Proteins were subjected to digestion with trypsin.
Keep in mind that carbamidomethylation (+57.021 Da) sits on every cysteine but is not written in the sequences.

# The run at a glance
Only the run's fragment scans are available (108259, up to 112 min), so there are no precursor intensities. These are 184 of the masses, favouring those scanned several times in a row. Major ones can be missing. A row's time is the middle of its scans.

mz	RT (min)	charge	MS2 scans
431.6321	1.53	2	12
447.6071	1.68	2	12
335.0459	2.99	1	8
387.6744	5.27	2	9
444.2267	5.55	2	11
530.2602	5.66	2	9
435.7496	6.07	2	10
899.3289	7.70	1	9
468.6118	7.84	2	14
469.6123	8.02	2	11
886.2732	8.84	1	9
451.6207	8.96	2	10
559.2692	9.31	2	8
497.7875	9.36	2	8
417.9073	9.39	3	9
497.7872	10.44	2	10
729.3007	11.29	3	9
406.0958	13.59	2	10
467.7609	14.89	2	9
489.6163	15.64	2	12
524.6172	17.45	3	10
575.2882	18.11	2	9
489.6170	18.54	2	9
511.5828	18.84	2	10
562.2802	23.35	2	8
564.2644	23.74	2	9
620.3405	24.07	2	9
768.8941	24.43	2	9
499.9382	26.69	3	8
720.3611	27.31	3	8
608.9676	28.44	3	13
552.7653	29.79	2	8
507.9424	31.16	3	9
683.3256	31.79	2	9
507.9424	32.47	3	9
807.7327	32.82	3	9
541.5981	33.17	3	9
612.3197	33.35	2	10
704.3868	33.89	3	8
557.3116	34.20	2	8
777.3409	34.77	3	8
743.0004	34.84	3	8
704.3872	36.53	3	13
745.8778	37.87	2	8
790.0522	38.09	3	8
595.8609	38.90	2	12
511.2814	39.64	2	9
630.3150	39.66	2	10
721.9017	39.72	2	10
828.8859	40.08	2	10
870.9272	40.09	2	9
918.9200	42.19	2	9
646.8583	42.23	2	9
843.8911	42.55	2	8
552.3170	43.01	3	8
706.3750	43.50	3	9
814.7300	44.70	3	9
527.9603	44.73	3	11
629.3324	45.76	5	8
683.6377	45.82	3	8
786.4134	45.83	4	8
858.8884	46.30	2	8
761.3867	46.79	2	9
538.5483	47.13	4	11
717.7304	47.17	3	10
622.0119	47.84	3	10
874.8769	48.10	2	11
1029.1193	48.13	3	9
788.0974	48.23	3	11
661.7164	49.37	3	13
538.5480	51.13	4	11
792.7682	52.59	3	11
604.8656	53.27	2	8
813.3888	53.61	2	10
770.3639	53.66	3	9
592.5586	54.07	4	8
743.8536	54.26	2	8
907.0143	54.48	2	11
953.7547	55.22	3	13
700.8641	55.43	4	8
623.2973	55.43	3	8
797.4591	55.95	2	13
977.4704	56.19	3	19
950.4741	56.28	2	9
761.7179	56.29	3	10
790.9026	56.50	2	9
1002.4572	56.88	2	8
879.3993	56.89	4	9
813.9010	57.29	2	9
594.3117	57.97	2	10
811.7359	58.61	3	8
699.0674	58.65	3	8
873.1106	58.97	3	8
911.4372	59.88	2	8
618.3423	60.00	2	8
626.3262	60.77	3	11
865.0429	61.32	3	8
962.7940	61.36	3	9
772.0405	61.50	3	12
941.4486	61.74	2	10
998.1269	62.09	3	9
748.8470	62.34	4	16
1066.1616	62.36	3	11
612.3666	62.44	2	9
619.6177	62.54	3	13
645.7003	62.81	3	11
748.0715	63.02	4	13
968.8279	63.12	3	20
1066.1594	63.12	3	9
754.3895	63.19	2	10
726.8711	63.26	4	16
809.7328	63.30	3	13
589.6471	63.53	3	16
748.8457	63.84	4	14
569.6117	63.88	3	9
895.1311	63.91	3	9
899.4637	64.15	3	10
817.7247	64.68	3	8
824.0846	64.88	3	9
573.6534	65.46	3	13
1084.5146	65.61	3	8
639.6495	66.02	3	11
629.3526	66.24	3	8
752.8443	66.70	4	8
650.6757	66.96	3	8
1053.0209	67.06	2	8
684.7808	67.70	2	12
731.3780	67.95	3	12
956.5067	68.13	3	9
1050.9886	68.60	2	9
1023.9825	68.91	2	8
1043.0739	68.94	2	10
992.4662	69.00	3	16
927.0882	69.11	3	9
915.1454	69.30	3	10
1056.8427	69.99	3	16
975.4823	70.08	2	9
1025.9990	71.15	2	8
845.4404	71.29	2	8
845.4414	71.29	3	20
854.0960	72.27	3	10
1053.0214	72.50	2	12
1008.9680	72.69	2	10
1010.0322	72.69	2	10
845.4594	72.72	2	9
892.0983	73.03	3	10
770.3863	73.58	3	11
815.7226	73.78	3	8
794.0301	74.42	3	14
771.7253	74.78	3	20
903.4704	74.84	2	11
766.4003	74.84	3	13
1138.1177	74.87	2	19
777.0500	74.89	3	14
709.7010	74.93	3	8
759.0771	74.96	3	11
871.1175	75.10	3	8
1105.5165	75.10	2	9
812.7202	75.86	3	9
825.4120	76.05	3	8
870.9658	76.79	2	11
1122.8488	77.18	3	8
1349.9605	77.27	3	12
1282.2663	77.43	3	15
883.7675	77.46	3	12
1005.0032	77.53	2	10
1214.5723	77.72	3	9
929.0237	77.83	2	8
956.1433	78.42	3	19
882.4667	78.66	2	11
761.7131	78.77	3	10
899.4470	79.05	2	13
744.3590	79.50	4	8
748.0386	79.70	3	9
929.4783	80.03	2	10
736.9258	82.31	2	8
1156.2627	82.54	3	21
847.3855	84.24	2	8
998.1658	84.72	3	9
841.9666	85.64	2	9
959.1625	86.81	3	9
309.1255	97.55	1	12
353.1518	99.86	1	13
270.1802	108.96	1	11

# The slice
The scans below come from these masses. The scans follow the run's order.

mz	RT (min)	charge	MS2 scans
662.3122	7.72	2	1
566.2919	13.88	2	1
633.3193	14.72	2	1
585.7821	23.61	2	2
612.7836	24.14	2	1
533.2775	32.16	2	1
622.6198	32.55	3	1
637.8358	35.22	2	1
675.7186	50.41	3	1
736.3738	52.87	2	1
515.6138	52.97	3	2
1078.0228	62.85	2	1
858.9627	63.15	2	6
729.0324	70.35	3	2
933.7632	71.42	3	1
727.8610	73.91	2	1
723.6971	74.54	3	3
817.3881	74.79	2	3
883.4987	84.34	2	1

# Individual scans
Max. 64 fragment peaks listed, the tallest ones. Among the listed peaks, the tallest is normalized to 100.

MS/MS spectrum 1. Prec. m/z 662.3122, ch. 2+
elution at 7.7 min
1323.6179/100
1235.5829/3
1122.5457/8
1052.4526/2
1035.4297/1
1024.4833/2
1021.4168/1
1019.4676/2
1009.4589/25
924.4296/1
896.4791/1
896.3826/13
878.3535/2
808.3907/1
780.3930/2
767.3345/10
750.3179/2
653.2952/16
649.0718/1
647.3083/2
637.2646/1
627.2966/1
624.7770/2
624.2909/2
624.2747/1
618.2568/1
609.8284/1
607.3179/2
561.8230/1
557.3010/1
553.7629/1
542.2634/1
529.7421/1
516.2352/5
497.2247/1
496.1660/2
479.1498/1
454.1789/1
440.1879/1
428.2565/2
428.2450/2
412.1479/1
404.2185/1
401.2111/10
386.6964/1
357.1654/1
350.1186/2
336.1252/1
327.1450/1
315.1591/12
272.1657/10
Peptide: SNIIENHDEPR (secure)
Marked peaks:
m/z 272.17: y(2) +PR
m/z 401.21: y(3) +E
m/z 516.24: y(4) +D
m/z 653.30: y(5) +H
m/z 327.15: y(5)^2
m/z 767.33: y(6) +N
m/z 896.38: y(7) +E
m/z 1009.46: y(8) +I
m/z 1122.55: y(9) +I
m/z 315.16: b(3) +SNI
m/z 428.25: b(4) +I
m/z 808.39: b(7) +ENH
m/z 1052.45: b(9) +DE
m/z 750.32: y(6)-NH3
m/z 878.35: y(7)-H2O
m/z 440.19: y(7)-NH3^2
m/z 1035.43: b(9)-NH3
m/z 780.39: a(7)
m/z 1323.62: precursor

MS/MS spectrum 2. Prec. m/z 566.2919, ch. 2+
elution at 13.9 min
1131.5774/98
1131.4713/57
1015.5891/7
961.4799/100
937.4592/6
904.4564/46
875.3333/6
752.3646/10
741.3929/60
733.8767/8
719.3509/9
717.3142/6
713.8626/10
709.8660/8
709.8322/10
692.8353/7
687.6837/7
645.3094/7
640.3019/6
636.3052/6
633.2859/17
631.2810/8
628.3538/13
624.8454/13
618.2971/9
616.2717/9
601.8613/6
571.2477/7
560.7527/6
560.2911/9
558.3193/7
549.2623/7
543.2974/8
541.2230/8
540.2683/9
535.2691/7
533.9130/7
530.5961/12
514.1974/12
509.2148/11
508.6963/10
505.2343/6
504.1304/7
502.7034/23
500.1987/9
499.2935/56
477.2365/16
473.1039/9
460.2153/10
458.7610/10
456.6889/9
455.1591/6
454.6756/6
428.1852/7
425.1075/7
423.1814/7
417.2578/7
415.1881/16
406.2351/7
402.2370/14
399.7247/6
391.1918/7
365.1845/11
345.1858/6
Peptide: unidentified

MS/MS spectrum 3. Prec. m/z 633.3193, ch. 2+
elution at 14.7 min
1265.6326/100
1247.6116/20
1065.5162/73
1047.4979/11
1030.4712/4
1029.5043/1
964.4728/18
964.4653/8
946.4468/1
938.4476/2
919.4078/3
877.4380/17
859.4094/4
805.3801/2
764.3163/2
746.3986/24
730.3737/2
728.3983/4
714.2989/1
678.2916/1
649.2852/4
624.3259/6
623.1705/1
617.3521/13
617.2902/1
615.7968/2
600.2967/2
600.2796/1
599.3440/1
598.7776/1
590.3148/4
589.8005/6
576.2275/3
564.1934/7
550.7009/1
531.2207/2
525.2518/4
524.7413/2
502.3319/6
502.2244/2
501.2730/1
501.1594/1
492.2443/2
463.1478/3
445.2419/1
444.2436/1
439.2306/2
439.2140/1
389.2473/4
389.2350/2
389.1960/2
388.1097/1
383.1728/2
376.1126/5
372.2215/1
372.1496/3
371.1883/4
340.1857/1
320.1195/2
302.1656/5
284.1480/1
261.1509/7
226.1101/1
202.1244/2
Peptide: SITSMEDLKNK (secure)
Marked peaks:
m/z 261.15: y(2) +NK
m/z 389.25: y(3) +K
m/z 502.33: y(4) +L
m/z 617.35: y(5) +D
m/z 746.40: y(6) +E
m/z 877.44: y(7) +M
m/z 439.23: y(7)^2
m/z 964.47: y(8) +S
m/z 1065.52: y(9) +T
m/z 589.80: y(10)^2 +I
m/z 302.17: b(3) +SIT
m/z 389.20: b(4) +S
m/z 649.29: b(6) +ME
m/z 764.32: b(7) +D
m/z 372.22: y(3)-NH3
m/z 599.34: y(5)-H2O
m/z 728.40: y(6)-H2O
m/z 946.45: y(8)-H2O
m/z 1047.50: y(9)-H2O
m/z 524.74: y(9)-NH3^2
m/z 371.19: b(4)-H2O
m/z 502.22: b(5)-H2O
m/z 624.33: precursor-H2O^2
m/z 1265.63: precursor
m/z 376.11: internal MED
m/z 463.15: internal SMED

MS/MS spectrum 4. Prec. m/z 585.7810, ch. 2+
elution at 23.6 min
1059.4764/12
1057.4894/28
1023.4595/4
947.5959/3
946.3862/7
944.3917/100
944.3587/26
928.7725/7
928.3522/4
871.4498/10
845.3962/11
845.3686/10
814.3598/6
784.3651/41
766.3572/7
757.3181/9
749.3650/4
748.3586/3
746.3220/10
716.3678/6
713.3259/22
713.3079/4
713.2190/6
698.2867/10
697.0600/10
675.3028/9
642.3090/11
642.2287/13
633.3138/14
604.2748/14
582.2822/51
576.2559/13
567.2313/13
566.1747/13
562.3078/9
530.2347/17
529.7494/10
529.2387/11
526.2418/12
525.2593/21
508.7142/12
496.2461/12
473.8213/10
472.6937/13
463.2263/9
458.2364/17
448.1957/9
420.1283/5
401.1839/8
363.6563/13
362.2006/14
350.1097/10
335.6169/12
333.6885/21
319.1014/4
Peptide: ILCAMGYSGAK (secure)
Marked peaks:
m/z 362.20: y(4)
m/z 525.26: y(5) +Y
m/z 582.28: y(6) +G
m/z 713.33: y(7) +M
m/z 784.37: y(8) +A
m/z 944.39: y(9) +C
m/z 472.69: y(9)^2
m/z 1057.49: y(10) +L
m/z 529.24: y(10)^2
m/z 458.24: b(4)
m/z 766.36: y(8)-H2O

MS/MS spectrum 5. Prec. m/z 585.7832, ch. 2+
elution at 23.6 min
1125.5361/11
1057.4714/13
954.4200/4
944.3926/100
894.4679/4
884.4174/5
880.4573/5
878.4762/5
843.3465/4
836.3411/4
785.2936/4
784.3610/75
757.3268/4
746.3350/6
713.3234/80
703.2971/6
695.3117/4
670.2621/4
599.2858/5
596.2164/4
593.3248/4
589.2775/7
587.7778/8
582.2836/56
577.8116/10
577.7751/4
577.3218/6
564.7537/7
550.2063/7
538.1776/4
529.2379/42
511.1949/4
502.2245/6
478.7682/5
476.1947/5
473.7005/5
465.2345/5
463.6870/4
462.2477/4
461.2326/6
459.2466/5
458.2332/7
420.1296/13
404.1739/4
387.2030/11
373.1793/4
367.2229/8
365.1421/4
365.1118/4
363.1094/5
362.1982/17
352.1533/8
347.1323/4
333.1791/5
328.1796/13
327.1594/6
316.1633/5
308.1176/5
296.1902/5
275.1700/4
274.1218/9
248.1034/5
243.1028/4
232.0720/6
The same precursor as scan 4 and at about the same time. The peaks in common include that scan's b(4), y(4), y(6), y(7), y(8), y(9), y(10) and y(10)^2.
Peptide: ILCAMGYSGAK (secure)
Marked peaks:
m/z 275.17: y(3) +GAK
m/z 362.20: y(4) +S
m/z 582.28: y(6) +GY
m/z 713.32: y(7) +M
m/z 784.36: y(8) +A
m/z 944.39: y(9) +C
m/z 1057.47: y(10) +L
m/z 529.24: y(10)^2
m/z 387.20: b(3) +ILC
m/z 458.23: b(4) +A
m/z 589.28: b(5) +M
m/z 695.31: y(7)-H2O
m/z 463.69: y(9)-H2O^2
m/z 232.07: internal CA
m/z 274.12: internal LC
m/z 365.14: internal GYSG
m/z 476.19: internal LCAM

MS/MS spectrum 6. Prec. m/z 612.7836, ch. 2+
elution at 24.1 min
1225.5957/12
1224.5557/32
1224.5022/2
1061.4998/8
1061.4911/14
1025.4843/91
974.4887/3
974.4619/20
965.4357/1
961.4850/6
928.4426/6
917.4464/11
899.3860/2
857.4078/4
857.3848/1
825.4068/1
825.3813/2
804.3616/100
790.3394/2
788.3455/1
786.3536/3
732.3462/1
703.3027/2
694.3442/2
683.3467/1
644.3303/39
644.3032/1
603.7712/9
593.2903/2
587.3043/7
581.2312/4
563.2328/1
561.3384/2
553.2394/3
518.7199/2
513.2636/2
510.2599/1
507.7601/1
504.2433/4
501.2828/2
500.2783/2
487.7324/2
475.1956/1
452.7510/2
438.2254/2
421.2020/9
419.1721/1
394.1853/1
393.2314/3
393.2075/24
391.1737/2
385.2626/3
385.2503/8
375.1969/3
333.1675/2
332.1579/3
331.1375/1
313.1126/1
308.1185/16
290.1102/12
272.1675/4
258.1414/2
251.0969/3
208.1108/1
Peptide: YSGICGSDIPR (secure)
Marked peaks:
m/z 272.17: y(2) +PR
m/z 385.25: y(3) +I
m/z 500.28: y(4) +D
m/z 587.30: y(5) +S
m/z 644.33: y(6) +G
m/z 804.36: y(7) +C
m/z 917.45: y(8) +I
m/z 974.46: y(9) +G
m/z 487.73: y(9)^2
m/z 1061.50: y(10) +S
m/z 251.10: b(2) +YS
m/z 308.12: b(3) +G
m/z 421.20: b(4) +I
m/z 581.23: b(5) +C
m/z 786.35: y(7)-H2O
m/z 290.11: b(3)-H2O
m/z 563.23: b(5)-H2O
m/z 393.21: a(4)
m/z 553.24: a(5)
m/z 603.77: precursor-H2O^2
m/z 1224.56: precursor
m/z 258.14: internal SGI
m/z 331.14: internal GIC

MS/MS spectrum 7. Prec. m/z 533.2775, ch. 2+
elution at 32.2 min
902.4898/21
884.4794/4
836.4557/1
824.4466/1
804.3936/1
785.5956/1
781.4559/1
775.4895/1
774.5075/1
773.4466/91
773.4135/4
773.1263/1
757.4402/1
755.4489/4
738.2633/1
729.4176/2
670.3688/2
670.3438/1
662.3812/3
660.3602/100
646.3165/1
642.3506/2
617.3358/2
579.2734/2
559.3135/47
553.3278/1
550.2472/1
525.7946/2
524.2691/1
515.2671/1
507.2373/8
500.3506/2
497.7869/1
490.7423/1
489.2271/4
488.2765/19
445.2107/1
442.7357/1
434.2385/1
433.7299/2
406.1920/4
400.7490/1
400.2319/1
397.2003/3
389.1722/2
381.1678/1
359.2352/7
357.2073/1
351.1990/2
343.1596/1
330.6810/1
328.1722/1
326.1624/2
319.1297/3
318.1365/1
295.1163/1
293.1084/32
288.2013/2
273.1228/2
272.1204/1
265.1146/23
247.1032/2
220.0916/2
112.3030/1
Peptide: YELTAEALR (secure)
Marked peaks:
m/z 288.20: y(2) +LR
m/z 359.24: y(3) +A
m/z 488.28: y(4) +E
m/z 559.31: y(5) +A
m/z 660.36: y(6) +T
m/z 330.68: y(6)^2
m/z 773.45: y(7) +L
m/z 902.49: y(8) +E
m/z 293.11: b(2) +YE
m/z 406.19: b(3) +L
m/z 507.24: b(4) +T
m/z 642.35: y(6)-H2O
m/z 884.48: y(8)-H2O
m/z 442.74: y(8)-H2O^2
m/z 489.23: b(4)-H2O
m/z 265.11: a(2)
m/z 524.27: precursor-H2O^2
m/z 272.12: internal AEA

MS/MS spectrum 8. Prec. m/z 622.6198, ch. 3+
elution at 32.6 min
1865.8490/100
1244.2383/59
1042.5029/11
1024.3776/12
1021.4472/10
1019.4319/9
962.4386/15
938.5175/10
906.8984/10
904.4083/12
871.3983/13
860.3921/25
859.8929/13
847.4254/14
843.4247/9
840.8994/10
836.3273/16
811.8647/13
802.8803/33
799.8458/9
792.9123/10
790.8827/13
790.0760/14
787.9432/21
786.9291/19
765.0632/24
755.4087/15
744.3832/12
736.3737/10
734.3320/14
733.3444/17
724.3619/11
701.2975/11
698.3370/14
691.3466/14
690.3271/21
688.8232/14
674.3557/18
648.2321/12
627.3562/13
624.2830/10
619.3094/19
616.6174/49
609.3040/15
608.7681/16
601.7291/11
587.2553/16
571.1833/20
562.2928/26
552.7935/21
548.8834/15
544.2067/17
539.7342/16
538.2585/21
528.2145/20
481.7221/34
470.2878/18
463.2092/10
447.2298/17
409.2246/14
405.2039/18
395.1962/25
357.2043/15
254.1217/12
Peptide: FDDIKDIDDVNEYHK (secure)
Marked peaks:
m/z 447.23: y(3) +YHK
m/z 690.33: y(5) +NE
m/z 395.20: y(6)^2 +V
m/z 904.41: y(7) +D
m/z 1019.43: y(8) +D
m/z 624.28: y(10)^2 +DI
m/z 859.89: y(14)^2
m/z 619.31: b(5)
m/z 734.33: b(6) +D
m/z 847.43: b(7) +I
m/z 962.44: b(8) +D
m/z 481.72: b(8)^2
m/z 860.39: b(14)^2
m/z 616.62: precursor-H2O^3
m/z 1865.85: precursor

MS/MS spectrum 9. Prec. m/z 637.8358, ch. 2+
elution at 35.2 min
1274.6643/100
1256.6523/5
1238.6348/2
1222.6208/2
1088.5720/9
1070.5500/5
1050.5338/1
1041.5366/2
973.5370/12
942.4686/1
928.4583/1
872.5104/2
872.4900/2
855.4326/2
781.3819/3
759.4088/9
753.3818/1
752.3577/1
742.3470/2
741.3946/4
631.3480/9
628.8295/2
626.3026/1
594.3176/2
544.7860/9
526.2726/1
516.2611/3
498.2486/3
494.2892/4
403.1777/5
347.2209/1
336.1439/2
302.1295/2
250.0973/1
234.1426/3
Peptide: SVDTIQHFLSK (secure)
Marked peaks:
m/z 234.14: y(2) +SK
m/z 347.22: y(3) +L
m/z 494.29: y(4) +F
m/z 631.35: y(5) +H
m/z 759.41: y(6) +Q
m/z 872.49: y(7) +I
m/z 973.54: y(8) +T
m/z 1088.57: y(9) +D
m/z 544.79: y(9)^2
m/z 594.32: y(10)^2 +V
m/z 302.13: b(3) +SVD
m/z 403.18: b(4) +T
m/z 516.26: b(5) +I
m/z 781.38: b(7) +QH
m/z 1041.54: b(9) +FL
m/z 741.39: y(6)-H2O
m/z 1070.55: y(9)-H2O
m/z 498.25: b(5)-H2O
m/z 626.30: b(6)-H2O
m/z 753.38: a(7)
m/z 628.83: precursor-H2O^2
m/z 1274.66: precursor
m/z 526.27: internal IQHF

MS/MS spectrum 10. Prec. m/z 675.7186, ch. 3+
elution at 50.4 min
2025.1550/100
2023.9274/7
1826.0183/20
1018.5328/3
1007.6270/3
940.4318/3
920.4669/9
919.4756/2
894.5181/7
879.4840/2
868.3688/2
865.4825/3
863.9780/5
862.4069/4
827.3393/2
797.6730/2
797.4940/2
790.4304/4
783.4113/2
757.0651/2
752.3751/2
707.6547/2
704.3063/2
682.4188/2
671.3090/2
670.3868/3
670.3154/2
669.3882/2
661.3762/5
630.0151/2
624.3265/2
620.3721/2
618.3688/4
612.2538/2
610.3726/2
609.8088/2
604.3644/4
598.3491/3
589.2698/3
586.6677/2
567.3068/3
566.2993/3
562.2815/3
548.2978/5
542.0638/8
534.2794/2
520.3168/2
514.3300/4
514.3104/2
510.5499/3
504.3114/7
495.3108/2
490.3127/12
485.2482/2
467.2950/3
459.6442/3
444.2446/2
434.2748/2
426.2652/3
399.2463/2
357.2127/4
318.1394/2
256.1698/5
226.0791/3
Peptide: AKVELKQPIVEEISNSIK (probable)
Marked peaks:
m/z 548.30: y(5)
m/z 661.38: y(6) +I
m/z 790.43: y(7) +E
m/z 919.48: y(8) +E
m/z 1018.53: y(9) +V
m/z 863.98: y(15)^2
m/z 1826.02: y(16) +V
m/z 797.49: b(7)
m/z 399.25: b(7)^2
m/z 1007.63: b(9) +PI
m/z 504.31: b(9)^2
m/z 618.37: b(11)^2 +VE
m/z 444.24: y(4)-NH3
m/z 495.31: b(9)-H2O^2
m/z 2025.16: precursor
m/z 357.21: internal KVE
m/z 467.30: internal LKQP

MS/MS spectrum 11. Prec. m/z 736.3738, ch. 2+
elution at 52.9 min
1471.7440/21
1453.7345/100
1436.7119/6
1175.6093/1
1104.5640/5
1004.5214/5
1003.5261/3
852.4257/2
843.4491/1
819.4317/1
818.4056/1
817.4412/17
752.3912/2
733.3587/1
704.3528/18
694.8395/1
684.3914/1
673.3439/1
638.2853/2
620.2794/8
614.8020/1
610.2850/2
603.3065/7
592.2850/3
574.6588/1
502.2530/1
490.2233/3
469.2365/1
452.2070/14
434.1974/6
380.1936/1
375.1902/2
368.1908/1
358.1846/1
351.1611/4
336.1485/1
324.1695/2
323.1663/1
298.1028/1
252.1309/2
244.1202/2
Peptide: QPAATWLTLDEAR (secure)
Marked peaks:
m/z 490.22: y(4)
m/z 603.31: y(5) +L
m/z 704.35: y(6) +T
m/z 817.44: y(7) +L
m/z 1003.53: y(8) +W
m/z 1104.56: y(9) +T
m/z 1175.61: y(10) +A
m/z 368.19: b(4)
m/z 469.24: b(5) +T
m/z 351.16: b(4)-NH3
m/z 452.21: b(5)-NH3
m/z 638.29: b(6)-NH3
m/z 852.43: b(8)-NH3
m/z 1471.74: precursor

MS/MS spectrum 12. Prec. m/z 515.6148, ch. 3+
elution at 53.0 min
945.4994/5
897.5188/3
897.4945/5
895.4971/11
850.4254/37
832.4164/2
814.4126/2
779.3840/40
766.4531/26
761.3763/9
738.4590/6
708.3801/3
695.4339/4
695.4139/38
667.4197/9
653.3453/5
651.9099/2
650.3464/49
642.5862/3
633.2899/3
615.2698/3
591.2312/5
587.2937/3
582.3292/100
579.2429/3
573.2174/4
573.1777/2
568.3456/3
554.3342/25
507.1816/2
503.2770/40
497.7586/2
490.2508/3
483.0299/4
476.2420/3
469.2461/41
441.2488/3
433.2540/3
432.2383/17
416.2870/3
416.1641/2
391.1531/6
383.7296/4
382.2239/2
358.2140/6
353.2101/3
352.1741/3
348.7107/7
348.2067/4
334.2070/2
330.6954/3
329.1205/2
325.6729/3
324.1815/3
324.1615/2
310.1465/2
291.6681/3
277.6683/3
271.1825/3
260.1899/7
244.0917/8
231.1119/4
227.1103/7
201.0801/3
Peptide: SRPQLLAEFAGDIK (secure)
Marked peaks:
m/z 260.19: y(2) +IK
m/z 432.24: y(4) +GD
m/z 503.28: y(5) +A
m/z 650.35: y(6) +F
m/z 325.67: y(6)^2
m/z 779.38: y(7) +E
m/z 850.43: y(8) +A
m/z 469.25: b(4)
m/z 582.33: b(5) +L
m/z 291.67: b(5)^2
m/z 695.41: b(6) +L
m/z 348.21: b(6)^2
m/z 766.45: b(7) +A
m/z 383.73: b(7)^2
m/z 895.50: b(8) +E
m/z 761.38: y(7)-H2O
m/z 832.42: y(8)-H2O
m/z 945.50: y(9)-H2O
m/z 227.11: b(2)-NH3
m/z 324.16: b(3)-NH3
m/z 441.25: a(4)
m/z 554.33: a(5)
m/z 667.42: a(6)
m/z 738.46: a(7)
m/z 244.09: internal AGD

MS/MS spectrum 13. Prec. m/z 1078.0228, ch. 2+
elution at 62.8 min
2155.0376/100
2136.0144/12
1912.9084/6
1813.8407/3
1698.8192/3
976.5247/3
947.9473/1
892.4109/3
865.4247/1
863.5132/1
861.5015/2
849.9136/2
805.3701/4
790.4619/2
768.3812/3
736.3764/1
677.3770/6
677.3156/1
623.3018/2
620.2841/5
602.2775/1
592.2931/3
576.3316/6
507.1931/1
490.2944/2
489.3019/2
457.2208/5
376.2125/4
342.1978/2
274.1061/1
Peptide: LEVDYGQSSAEDALTSLTQK (secure)
Marked peaks:
m/z 376.21: y(3) +TQK
m/z 489.30: y(4) +L
m/z 576.33: y(5) +S
m/z 677.38: y(6) +T
m/z 790.46: y(7) +L
m/z 861.50: y(8) +A
m/z 976.52: y(9) +D
m/z 768.38: y(15)^2
m/z 1698.82: y(16) +Y
m/z 849.91: y(16)^2
m/z 1813.84: y(17) +D
m/z 1912.91: y(18) +V
m/z 342.20: b(3) +LEV
m/z 457.22: b(4) +D
m/z 620.28: b(5) +Y
m/z 677.32: b(6) +G
m/z 805.37: b(7) +Q
m/z 892.41: b(8) +S
m/z 947.95: y(18)-H2O^2
m/z 602.28: b(5)-H2O
m/z 592.29: a(5)
m/z 2155.04: precursor

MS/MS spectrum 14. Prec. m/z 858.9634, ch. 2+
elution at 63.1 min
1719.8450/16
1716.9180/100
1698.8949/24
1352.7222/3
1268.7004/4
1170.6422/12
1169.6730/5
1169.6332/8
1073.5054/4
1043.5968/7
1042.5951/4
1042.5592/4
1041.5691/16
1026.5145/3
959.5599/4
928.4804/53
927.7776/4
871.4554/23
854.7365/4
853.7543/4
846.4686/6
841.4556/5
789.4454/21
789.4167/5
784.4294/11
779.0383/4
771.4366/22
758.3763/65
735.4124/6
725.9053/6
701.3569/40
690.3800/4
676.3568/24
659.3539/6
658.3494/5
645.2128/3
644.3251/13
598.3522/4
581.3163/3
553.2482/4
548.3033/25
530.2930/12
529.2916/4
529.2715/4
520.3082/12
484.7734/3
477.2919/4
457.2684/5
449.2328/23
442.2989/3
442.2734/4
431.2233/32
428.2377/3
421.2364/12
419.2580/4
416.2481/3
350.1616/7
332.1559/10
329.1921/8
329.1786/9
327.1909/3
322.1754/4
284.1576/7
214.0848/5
Peptide: FTTVVQIGIGGSDLGPR (secure)
Marked peaks:
m/z 329.19: y(3) +GPR
m/z 442.27: y(4) +L
m/z 644.33: y(6) +SD
m/z 701.36: y(7) +G
m/z 758.38: y(8) +G
m/z 871.46: y(9) +I
m/z 928.48: y(10) +G
m/z 1041.57: y(11) +I
m/z 1169.63: y(12) +Q
m/z 1268.70: y(13) +V
m/z 449.23: b(4)
m/z 548.30: b(5) +V
m/z 676.36: b(6) +Q
m/z 789.45: b(7) +I
m/z 846.47: b(8) +G
m/z 959.56: b(9) +I
m/z 725.91: y(15)-H2O^2
m/z 332.16: b(3)-H2O
m/z 431.22: b(4)-H2O
m/z 530.29: b(5)-H2O
m/z 658.35: b(6)-H2O
m/z 771.44: b(7)-H2O
m/z 322.18: a(3)
m/z 520.31: a(5)
m/z 1716.92: precursor

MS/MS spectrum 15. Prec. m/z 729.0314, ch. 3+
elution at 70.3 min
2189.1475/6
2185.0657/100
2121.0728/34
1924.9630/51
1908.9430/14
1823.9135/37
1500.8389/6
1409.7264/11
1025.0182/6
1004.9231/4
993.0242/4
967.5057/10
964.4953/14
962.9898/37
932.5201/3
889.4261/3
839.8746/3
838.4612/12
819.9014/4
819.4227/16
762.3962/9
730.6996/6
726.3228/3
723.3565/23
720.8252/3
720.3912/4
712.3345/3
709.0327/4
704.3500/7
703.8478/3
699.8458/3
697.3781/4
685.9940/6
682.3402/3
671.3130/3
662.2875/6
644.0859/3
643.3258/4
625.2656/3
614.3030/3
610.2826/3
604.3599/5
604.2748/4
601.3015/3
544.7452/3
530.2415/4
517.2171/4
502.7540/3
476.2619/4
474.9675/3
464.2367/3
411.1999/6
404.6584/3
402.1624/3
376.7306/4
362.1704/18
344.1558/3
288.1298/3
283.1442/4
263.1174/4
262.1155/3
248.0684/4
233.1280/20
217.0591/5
Peptide: M(ox)ITWNNLDTLESFKELSK (secure)
Marked peaks:
m/z 476.26: y(4)
m/z 604.36: y(5) +K
m/z 838.46: y(7) +SF
m/z 967.51: y(8) +E
m/z 1409.73: y(12)
m/z 762.40: y(13)^2 +N
m/z 819.42: y(14)^2 +N
m/z 1823.91: y(15) +W
m/z 1924.96: y(16) +T
m/z 962.99: y(16)^2
m/z 362.17: b(3) +M(ox)IT
m/z 662.29: b(5) +WN
m/z 889.43: b(7) +NL
m/z 344.16: b(3)-H2O
m/z 530.24: b(4)-H2O
m/z 712.33: b(6)-CH4SO
m/z 233.13: a(2)
m/z 723.36: precursor-NH3^3
m/z 2185.07: precursor

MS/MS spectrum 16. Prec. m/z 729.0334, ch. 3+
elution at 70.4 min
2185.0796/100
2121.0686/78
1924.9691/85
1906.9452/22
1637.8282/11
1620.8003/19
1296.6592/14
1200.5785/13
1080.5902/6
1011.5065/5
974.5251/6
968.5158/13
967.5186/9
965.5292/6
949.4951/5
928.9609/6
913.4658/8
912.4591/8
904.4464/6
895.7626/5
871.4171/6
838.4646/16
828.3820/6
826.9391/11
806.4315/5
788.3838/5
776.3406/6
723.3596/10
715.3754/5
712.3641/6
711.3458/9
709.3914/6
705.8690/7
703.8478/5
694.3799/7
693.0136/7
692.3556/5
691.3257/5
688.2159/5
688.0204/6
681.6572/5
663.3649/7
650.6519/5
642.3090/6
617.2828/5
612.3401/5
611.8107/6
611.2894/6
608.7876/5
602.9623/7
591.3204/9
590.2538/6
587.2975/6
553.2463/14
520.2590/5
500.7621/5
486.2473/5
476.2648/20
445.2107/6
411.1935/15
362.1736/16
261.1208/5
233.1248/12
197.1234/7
The same precursor as scan 15 and at about the same time. Recurring here: that scan's b(3), y(4), y(7), y(8) and y(16).
Peptide: M(ox)ITWNNLDTLESFKELSK (secure)
Marked peaks:
m/z 476.26: y(4)
m/z 838.46: y(7) +SFK
m/z 967.52: y(8) +E
m/z 1080.59: y(9) +L
m/z 591.32: y(10)^2 +T
m/z 1296.66: y(11) +D
m/z 1637.83: y(14) +NNL
m/z 912.46: y(15)^2 +W
m/z 1924.97: y(16) +T
m/z 362.17: b(3) +M(ox)IT
m/z 776.34: b(6) +WNN
m/z 949.50: y(8)-H2O
m/z 1620.80: y(14)-NH3
m/z 1906.95: y(16)-H2O
m/z 871.42: b(7)-H2O
m/z 1200.58: b(10)-H2O
m/z 723.36: precursor-NH3^3
m/z 2185.08: precursor

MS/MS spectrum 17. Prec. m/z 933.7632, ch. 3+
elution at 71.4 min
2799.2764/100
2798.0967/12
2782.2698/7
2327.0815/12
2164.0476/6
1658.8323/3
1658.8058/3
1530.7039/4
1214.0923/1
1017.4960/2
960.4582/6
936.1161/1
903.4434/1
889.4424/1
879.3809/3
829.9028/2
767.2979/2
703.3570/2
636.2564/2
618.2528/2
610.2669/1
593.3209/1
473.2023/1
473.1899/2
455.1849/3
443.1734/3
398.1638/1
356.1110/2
Peptide: GGDGSVYMLNFKPETDQAWQDLAEK (probable)
Marked peaks:
m/z 703.36: y(6)
m/z 889.44: y(7) +W
m/z 1530.70: y(13)
m/z 1658.81: y(14) +K
m/z 829.90: y(14)^2
m/z 903.44: y(15)^2 +F
m/z 960.46: y(16)^2 +N
m/z 2164.05: y(18) +ML
m/z 2327.08: y(19) +Y
m/z 473.20: b(6)
m/z 636.26: b(7) +Y
m/z 767.30: b(8) +M
m/z 455.18: b(6)-H2O
m/z 618.25: b(7)-H2O
m/z 2799.28: precursor
m/z 443.17: internal PETD

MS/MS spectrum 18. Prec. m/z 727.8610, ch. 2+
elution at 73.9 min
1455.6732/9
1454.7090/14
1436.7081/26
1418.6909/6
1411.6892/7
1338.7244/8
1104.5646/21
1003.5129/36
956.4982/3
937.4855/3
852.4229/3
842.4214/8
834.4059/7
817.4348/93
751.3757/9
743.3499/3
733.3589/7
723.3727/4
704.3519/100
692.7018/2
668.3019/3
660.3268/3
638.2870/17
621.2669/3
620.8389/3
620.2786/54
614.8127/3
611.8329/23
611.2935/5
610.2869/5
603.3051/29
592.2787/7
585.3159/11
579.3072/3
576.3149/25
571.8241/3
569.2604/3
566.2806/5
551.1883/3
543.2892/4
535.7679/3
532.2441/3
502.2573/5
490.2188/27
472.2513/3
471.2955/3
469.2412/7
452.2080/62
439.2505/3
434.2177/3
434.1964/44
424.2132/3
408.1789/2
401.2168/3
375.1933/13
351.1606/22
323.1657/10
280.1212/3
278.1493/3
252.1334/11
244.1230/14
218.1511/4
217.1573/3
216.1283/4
Relative to scan 11, this peptide measures about 17.03 Da lighter. Recurring here: scan 11's y(4), y(5), y(6), y(7), y(8) and y(9). Shifted by that mass: scan 11's b(4) to 351.16, b(5) to 452.21.
Peptide: (pyro)-QPAATWLTLDEAR (secure)
Marked peaks:
m/z 375.19: y(3) +EAR
m/z 490.22: y(4) +D
m/z 603.31: y(5) +L
m/z 704.35: y(6) +T
m/z 817.43: y(7) +L
m/z 1003.51: y(8) +W
m/z 502.26: y(8)^2
m/z 1104.56: y(9) +T
m/z 351.16: b(4)
m/z 452.21: b(5) +T
m/z 638.29: b(6) +W
m/z 751.38: b(7) +L
m/z 852.42: b(8) +T
m/z 579.31: y(10)-H2O^2
m/z 614.81: y(11)-H2O^2
m/z 434.20: b(5)-H2O
m/z 620.28: b(6)-H2O
m/z 621.27: b(6)-NH3
m/z 733.36: b(7)-H2O
m/z 834.41: b(8)-H2O
m/z 252.13: a(3)
m/z 424.21: a(5)
m/z 723.37: a(7)
m/z 1454.71: precursor
m/z 401.22: internal TWL
m/z 472.25: internal ATWL

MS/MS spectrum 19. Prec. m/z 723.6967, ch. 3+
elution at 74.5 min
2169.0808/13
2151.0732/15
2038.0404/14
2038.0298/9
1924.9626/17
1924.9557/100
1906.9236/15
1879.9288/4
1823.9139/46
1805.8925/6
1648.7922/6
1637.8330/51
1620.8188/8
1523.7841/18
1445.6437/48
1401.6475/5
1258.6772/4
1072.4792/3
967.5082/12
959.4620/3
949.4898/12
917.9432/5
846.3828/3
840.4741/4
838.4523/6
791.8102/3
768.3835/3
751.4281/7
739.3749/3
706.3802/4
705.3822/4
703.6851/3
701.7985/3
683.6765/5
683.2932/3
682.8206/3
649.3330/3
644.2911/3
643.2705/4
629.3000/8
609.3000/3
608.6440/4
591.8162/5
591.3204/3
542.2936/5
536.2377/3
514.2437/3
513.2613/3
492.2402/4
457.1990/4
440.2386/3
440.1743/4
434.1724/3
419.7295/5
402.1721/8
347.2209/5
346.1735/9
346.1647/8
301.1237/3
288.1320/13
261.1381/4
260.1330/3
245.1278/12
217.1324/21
Against scan 15, this peptide measures about 16.00 Da lighter. The peaks in common include scan 15's y(7), y(8), y(15) and y(16). Shifted by that mass: scan 15's b(3) to 346.17.
Peptide: MITWNNLDTLESFKELSK (secure)
Marked peaks:
m/z 347.22: y(3) +LSK
m/z 751.43: y(6) +FKE
m/z 838.45: y(7) +S
m/z 419.73: y(7)^2
m/z 967.51: y(8) +E
m/z 591.32: y(10)^2 +TL
m/z 705.38: y(12)^2 +LD
m/z 1523.78: y(13) +N
m/z 1637.83: y(14) +N
m/z 1823.91: y(15) +W
m/z 608.64: y(15)^3
m/z 1924.96: y(16) +T
m/z 2038.04: y(17) +I
m/z 245.13: b(2) +MI
m/z 346.17: b(3) +T
m/z 949.49: y(8)-H2O
m/z 1620.82: y(14)-NH3
m/z 1805.89: y(15)-H2O
m/z 1906.92: y(16)-H2O
m/z 514.24: b(4)-H2O
m/z 1072.48: b(9)-NH3
m/z 1401.65: b(12)-NH3
m/z 959.46: b(16)-H2O^2
m/z 217.13: a(2)
m/z 2169.08: precursor
m/z 288.13: internal TW
m/z 402.17: internal TWN
m/z 457.20: internal NNLD
m/z 492.24: internal ESFK

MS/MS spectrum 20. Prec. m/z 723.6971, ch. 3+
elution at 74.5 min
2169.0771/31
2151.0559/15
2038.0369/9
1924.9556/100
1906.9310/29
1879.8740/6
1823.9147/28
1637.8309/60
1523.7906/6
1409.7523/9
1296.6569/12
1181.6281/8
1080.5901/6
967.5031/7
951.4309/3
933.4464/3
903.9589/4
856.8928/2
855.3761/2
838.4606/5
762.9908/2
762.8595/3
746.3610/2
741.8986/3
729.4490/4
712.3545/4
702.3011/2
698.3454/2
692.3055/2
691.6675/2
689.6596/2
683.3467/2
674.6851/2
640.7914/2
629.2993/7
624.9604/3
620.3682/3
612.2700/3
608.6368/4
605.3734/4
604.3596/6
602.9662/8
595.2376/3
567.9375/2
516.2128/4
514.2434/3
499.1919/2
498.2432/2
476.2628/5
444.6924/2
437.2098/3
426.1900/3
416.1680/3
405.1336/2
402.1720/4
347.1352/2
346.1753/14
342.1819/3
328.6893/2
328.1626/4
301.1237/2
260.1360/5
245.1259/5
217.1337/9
The same precursor as scan 19 and at about the same time. Shared peaks include scan 19's y(7), y(8), y(13), y(14), y(15), y(15)^3, y(16) and y(17).
Peptide: MITWNNLDTLESFKELSK (secure)
Marked peaks:
m/z 476.26: y(4)
m/z 604.36: y(5) +K
m/z 838.46: y(7) +SF
m/z 967.50: y(8) +E
m/z 1080.59: y(9) +L
m/z 1181.63: y(10) +T
m/z 1296.66: y(11) +D
m/z 1409.75: y(12) +L
m/z 1523.79: y(13) +N
m/z 1637.83: y(14) +N
m/z 1823.91: y(15) +W
m/z 608.64: y(15)^3
m/z 1924.96: y(16) +T
m/z 2038.04: y(17) +I
m/z 245.13: b(2) +MI
m/z 346.18: b(3) +T
m/z 903.96: y(15)-NH3^2
m/z 1906.93: y(16)-H2O
m/z 328.16: b(3)-H2O
m/z 514.24: b(4)-H2O
m/z 217.13: a(2)
m/z 2169.08: precursor
m/z 402.17: internal TWN
m/z 516.21: internal TWNN

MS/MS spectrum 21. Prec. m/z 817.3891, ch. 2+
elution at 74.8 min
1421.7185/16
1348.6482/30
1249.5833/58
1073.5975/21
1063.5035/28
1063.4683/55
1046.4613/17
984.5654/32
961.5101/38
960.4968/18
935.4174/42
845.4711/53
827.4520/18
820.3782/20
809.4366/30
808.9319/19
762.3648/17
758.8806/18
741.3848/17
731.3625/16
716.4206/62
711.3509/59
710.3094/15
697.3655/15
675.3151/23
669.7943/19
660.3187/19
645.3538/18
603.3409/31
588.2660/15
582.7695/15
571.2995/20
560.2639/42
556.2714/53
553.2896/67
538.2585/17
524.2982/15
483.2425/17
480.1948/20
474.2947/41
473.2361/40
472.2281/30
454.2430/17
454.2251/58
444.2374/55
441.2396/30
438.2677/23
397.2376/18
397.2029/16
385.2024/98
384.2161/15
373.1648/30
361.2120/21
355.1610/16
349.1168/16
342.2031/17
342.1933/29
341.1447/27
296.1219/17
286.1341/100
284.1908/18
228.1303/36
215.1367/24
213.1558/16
Peptide: DGLVSVQDTYDFFK (secure)
Marked peaks:
m/z 441.24: y(3) +FFK
m/z 556.27: y(4) +D
m/z 820.38: y(6) +TY
m/z 935.42: y(7) +D
m/z 1063.47: y(8) +Q
m/z 1249.58: y(10) +SV
m/z 1348.65: y(11) +V
m/z 731.36: y(12)^2 +L
m/z 286.13: b(3) +DGL
m/z 385.20: b(4) +V
m/z 472.23: b(5) +S
m/z 571.30: b(6) +V
m/z 538.26: y(4)-H2O
m/z 1046.46: y(8)-NH3
m/z 454.23: b(5)-H2O
m/z 553.29: b(6)-H2O
Probable second peptide in the scan: VLEMSIDELELSVR, charge 2, m/z 816.93; its peaks: b(4) 473.24, y(5) 603.34, y(6) 716.42, y(7) 845.47, y(8) 960.50

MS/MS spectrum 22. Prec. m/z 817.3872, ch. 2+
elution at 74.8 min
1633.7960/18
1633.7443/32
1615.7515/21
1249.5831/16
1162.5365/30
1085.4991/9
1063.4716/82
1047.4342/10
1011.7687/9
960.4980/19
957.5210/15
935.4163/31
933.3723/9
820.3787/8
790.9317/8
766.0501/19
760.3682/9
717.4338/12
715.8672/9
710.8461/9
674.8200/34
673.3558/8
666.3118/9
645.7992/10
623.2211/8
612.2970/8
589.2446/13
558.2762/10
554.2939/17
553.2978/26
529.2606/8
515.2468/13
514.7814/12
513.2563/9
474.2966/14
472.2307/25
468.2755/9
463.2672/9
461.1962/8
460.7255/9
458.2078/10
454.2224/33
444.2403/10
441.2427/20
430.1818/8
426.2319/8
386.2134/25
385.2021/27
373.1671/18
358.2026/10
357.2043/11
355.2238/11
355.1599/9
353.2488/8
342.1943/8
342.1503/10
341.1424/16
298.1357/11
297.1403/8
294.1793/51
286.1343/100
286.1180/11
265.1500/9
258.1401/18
The same precursor as scan 21 and at about the same time. Recurring here: scan 21's b(3), b(4), b(5), y(3), y(6), y(7), y(8) and y(10).
Peptide: DGLVSVQDTYDFFK (secure)
Marked peaks:
m/z 294.18: y(2) +FK
m/z 441.24: y(3) +F
m/z 820.38: y(6) +TYD
m/z 935.42: y(7) +D
m/z 1063.47: y(8) +Q
m/z 1162.54: y(9) +V
m/z 1249.58: y(10) +S
m/z 674.82: y(11)^2 +V
m/z 286.13: b(3) +DGL
m/z 385.20: b(4) +V
m/z 472.23: b(5) +S
m/z 666.31: y(11)-NH3^2
m/z 454.22: b(5)-H2O
m/z 553.30: b(6)-H2O
m/z 258.14: a(3)
m/z 444.24: a(5)

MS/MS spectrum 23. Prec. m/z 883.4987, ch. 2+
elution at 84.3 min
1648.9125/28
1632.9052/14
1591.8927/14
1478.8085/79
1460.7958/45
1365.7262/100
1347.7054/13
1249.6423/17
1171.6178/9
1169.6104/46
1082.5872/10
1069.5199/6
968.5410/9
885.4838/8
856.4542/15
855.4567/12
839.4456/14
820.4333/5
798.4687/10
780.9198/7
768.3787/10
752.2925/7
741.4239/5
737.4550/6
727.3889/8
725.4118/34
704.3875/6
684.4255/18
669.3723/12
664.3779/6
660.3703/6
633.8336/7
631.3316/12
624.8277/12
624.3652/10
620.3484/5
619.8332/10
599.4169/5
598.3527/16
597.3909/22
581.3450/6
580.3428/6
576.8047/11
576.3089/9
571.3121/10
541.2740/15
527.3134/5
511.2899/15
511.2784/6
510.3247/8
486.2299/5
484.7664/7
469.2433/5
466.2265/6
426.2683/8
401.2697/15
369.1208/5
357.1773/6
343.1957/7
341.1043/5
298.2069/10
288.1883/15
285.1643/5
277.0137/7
Peptide: AILQTAQELNSPVILGV (secure)
Marked peaks:
m/z 288.19: y(3) +LGV
m/z 401.27: y(4) +I
m/z 597.39: y(6) +PV
m/z 684.43: y(7) +S
m/z 798.47: y(8) +N
m/z 298.21: b(3) +AIL
m/z 426.27: b(4) +Q
m/z 527.31: b(5) +T
m/z 598.35: b(6) +A
m/z 855.46: b(8) +QE
m/z 968.54: b(9) +L
m/z 1082.59: b(10) +N
m/z 1169.61: b(11) +S
m/z 1365.73: b(13) +PV
m/z 1478.81: b(14) +I
m/z 1591.89: b(15) +L
m/z 1648.91: b(16) +G
m/z 580.34: b(6)-H2O
m/z 1249.64: b(12)-NH3
m/z 1347.71: b(13)-H2O
m/z 1460.80: b(14)-H2O
m/z 343.20: internal LQT

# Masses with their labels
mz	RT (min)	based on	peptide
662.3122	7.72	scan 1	SNIIENHDEPR
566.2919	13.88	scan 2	unlabelled
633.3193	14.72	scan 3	SITSMEDLKNK
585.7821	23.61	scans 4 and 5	ILCAMGYSGAK
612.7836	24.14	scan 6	YSGICGSDIPR
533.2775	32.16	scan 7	YELTAEALR
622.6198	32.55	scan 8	FDDIKDIDDVNEYHK
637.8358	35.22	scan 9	SVDTIQHFLSK
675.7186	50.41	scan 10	AKVELKQPIVEEISNSIK
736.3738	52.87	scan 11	QPAATWLTLDEAR
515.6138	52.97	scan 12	SRPQLLAEFAGDIK
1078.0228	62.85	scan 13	LEVDYGQSSAEDALTSLTQK
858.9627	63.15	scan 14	FTTVVQIGIGGSDLGPR
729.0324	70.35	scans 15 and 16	M(ox)ITWNNLDTLESFKELSK
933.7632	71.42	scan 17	GGDGSVYMLNFKPETDQAWQDLAEK
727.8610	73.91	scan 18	(pyro)-QPAATWLTLDEAR
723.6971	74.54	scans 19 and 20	MITWNNLDTLESFKELSK
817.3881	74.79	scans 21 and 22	DGLVSVQDTYDFFK
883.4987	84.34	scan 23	AILQTAQELNSPVILGV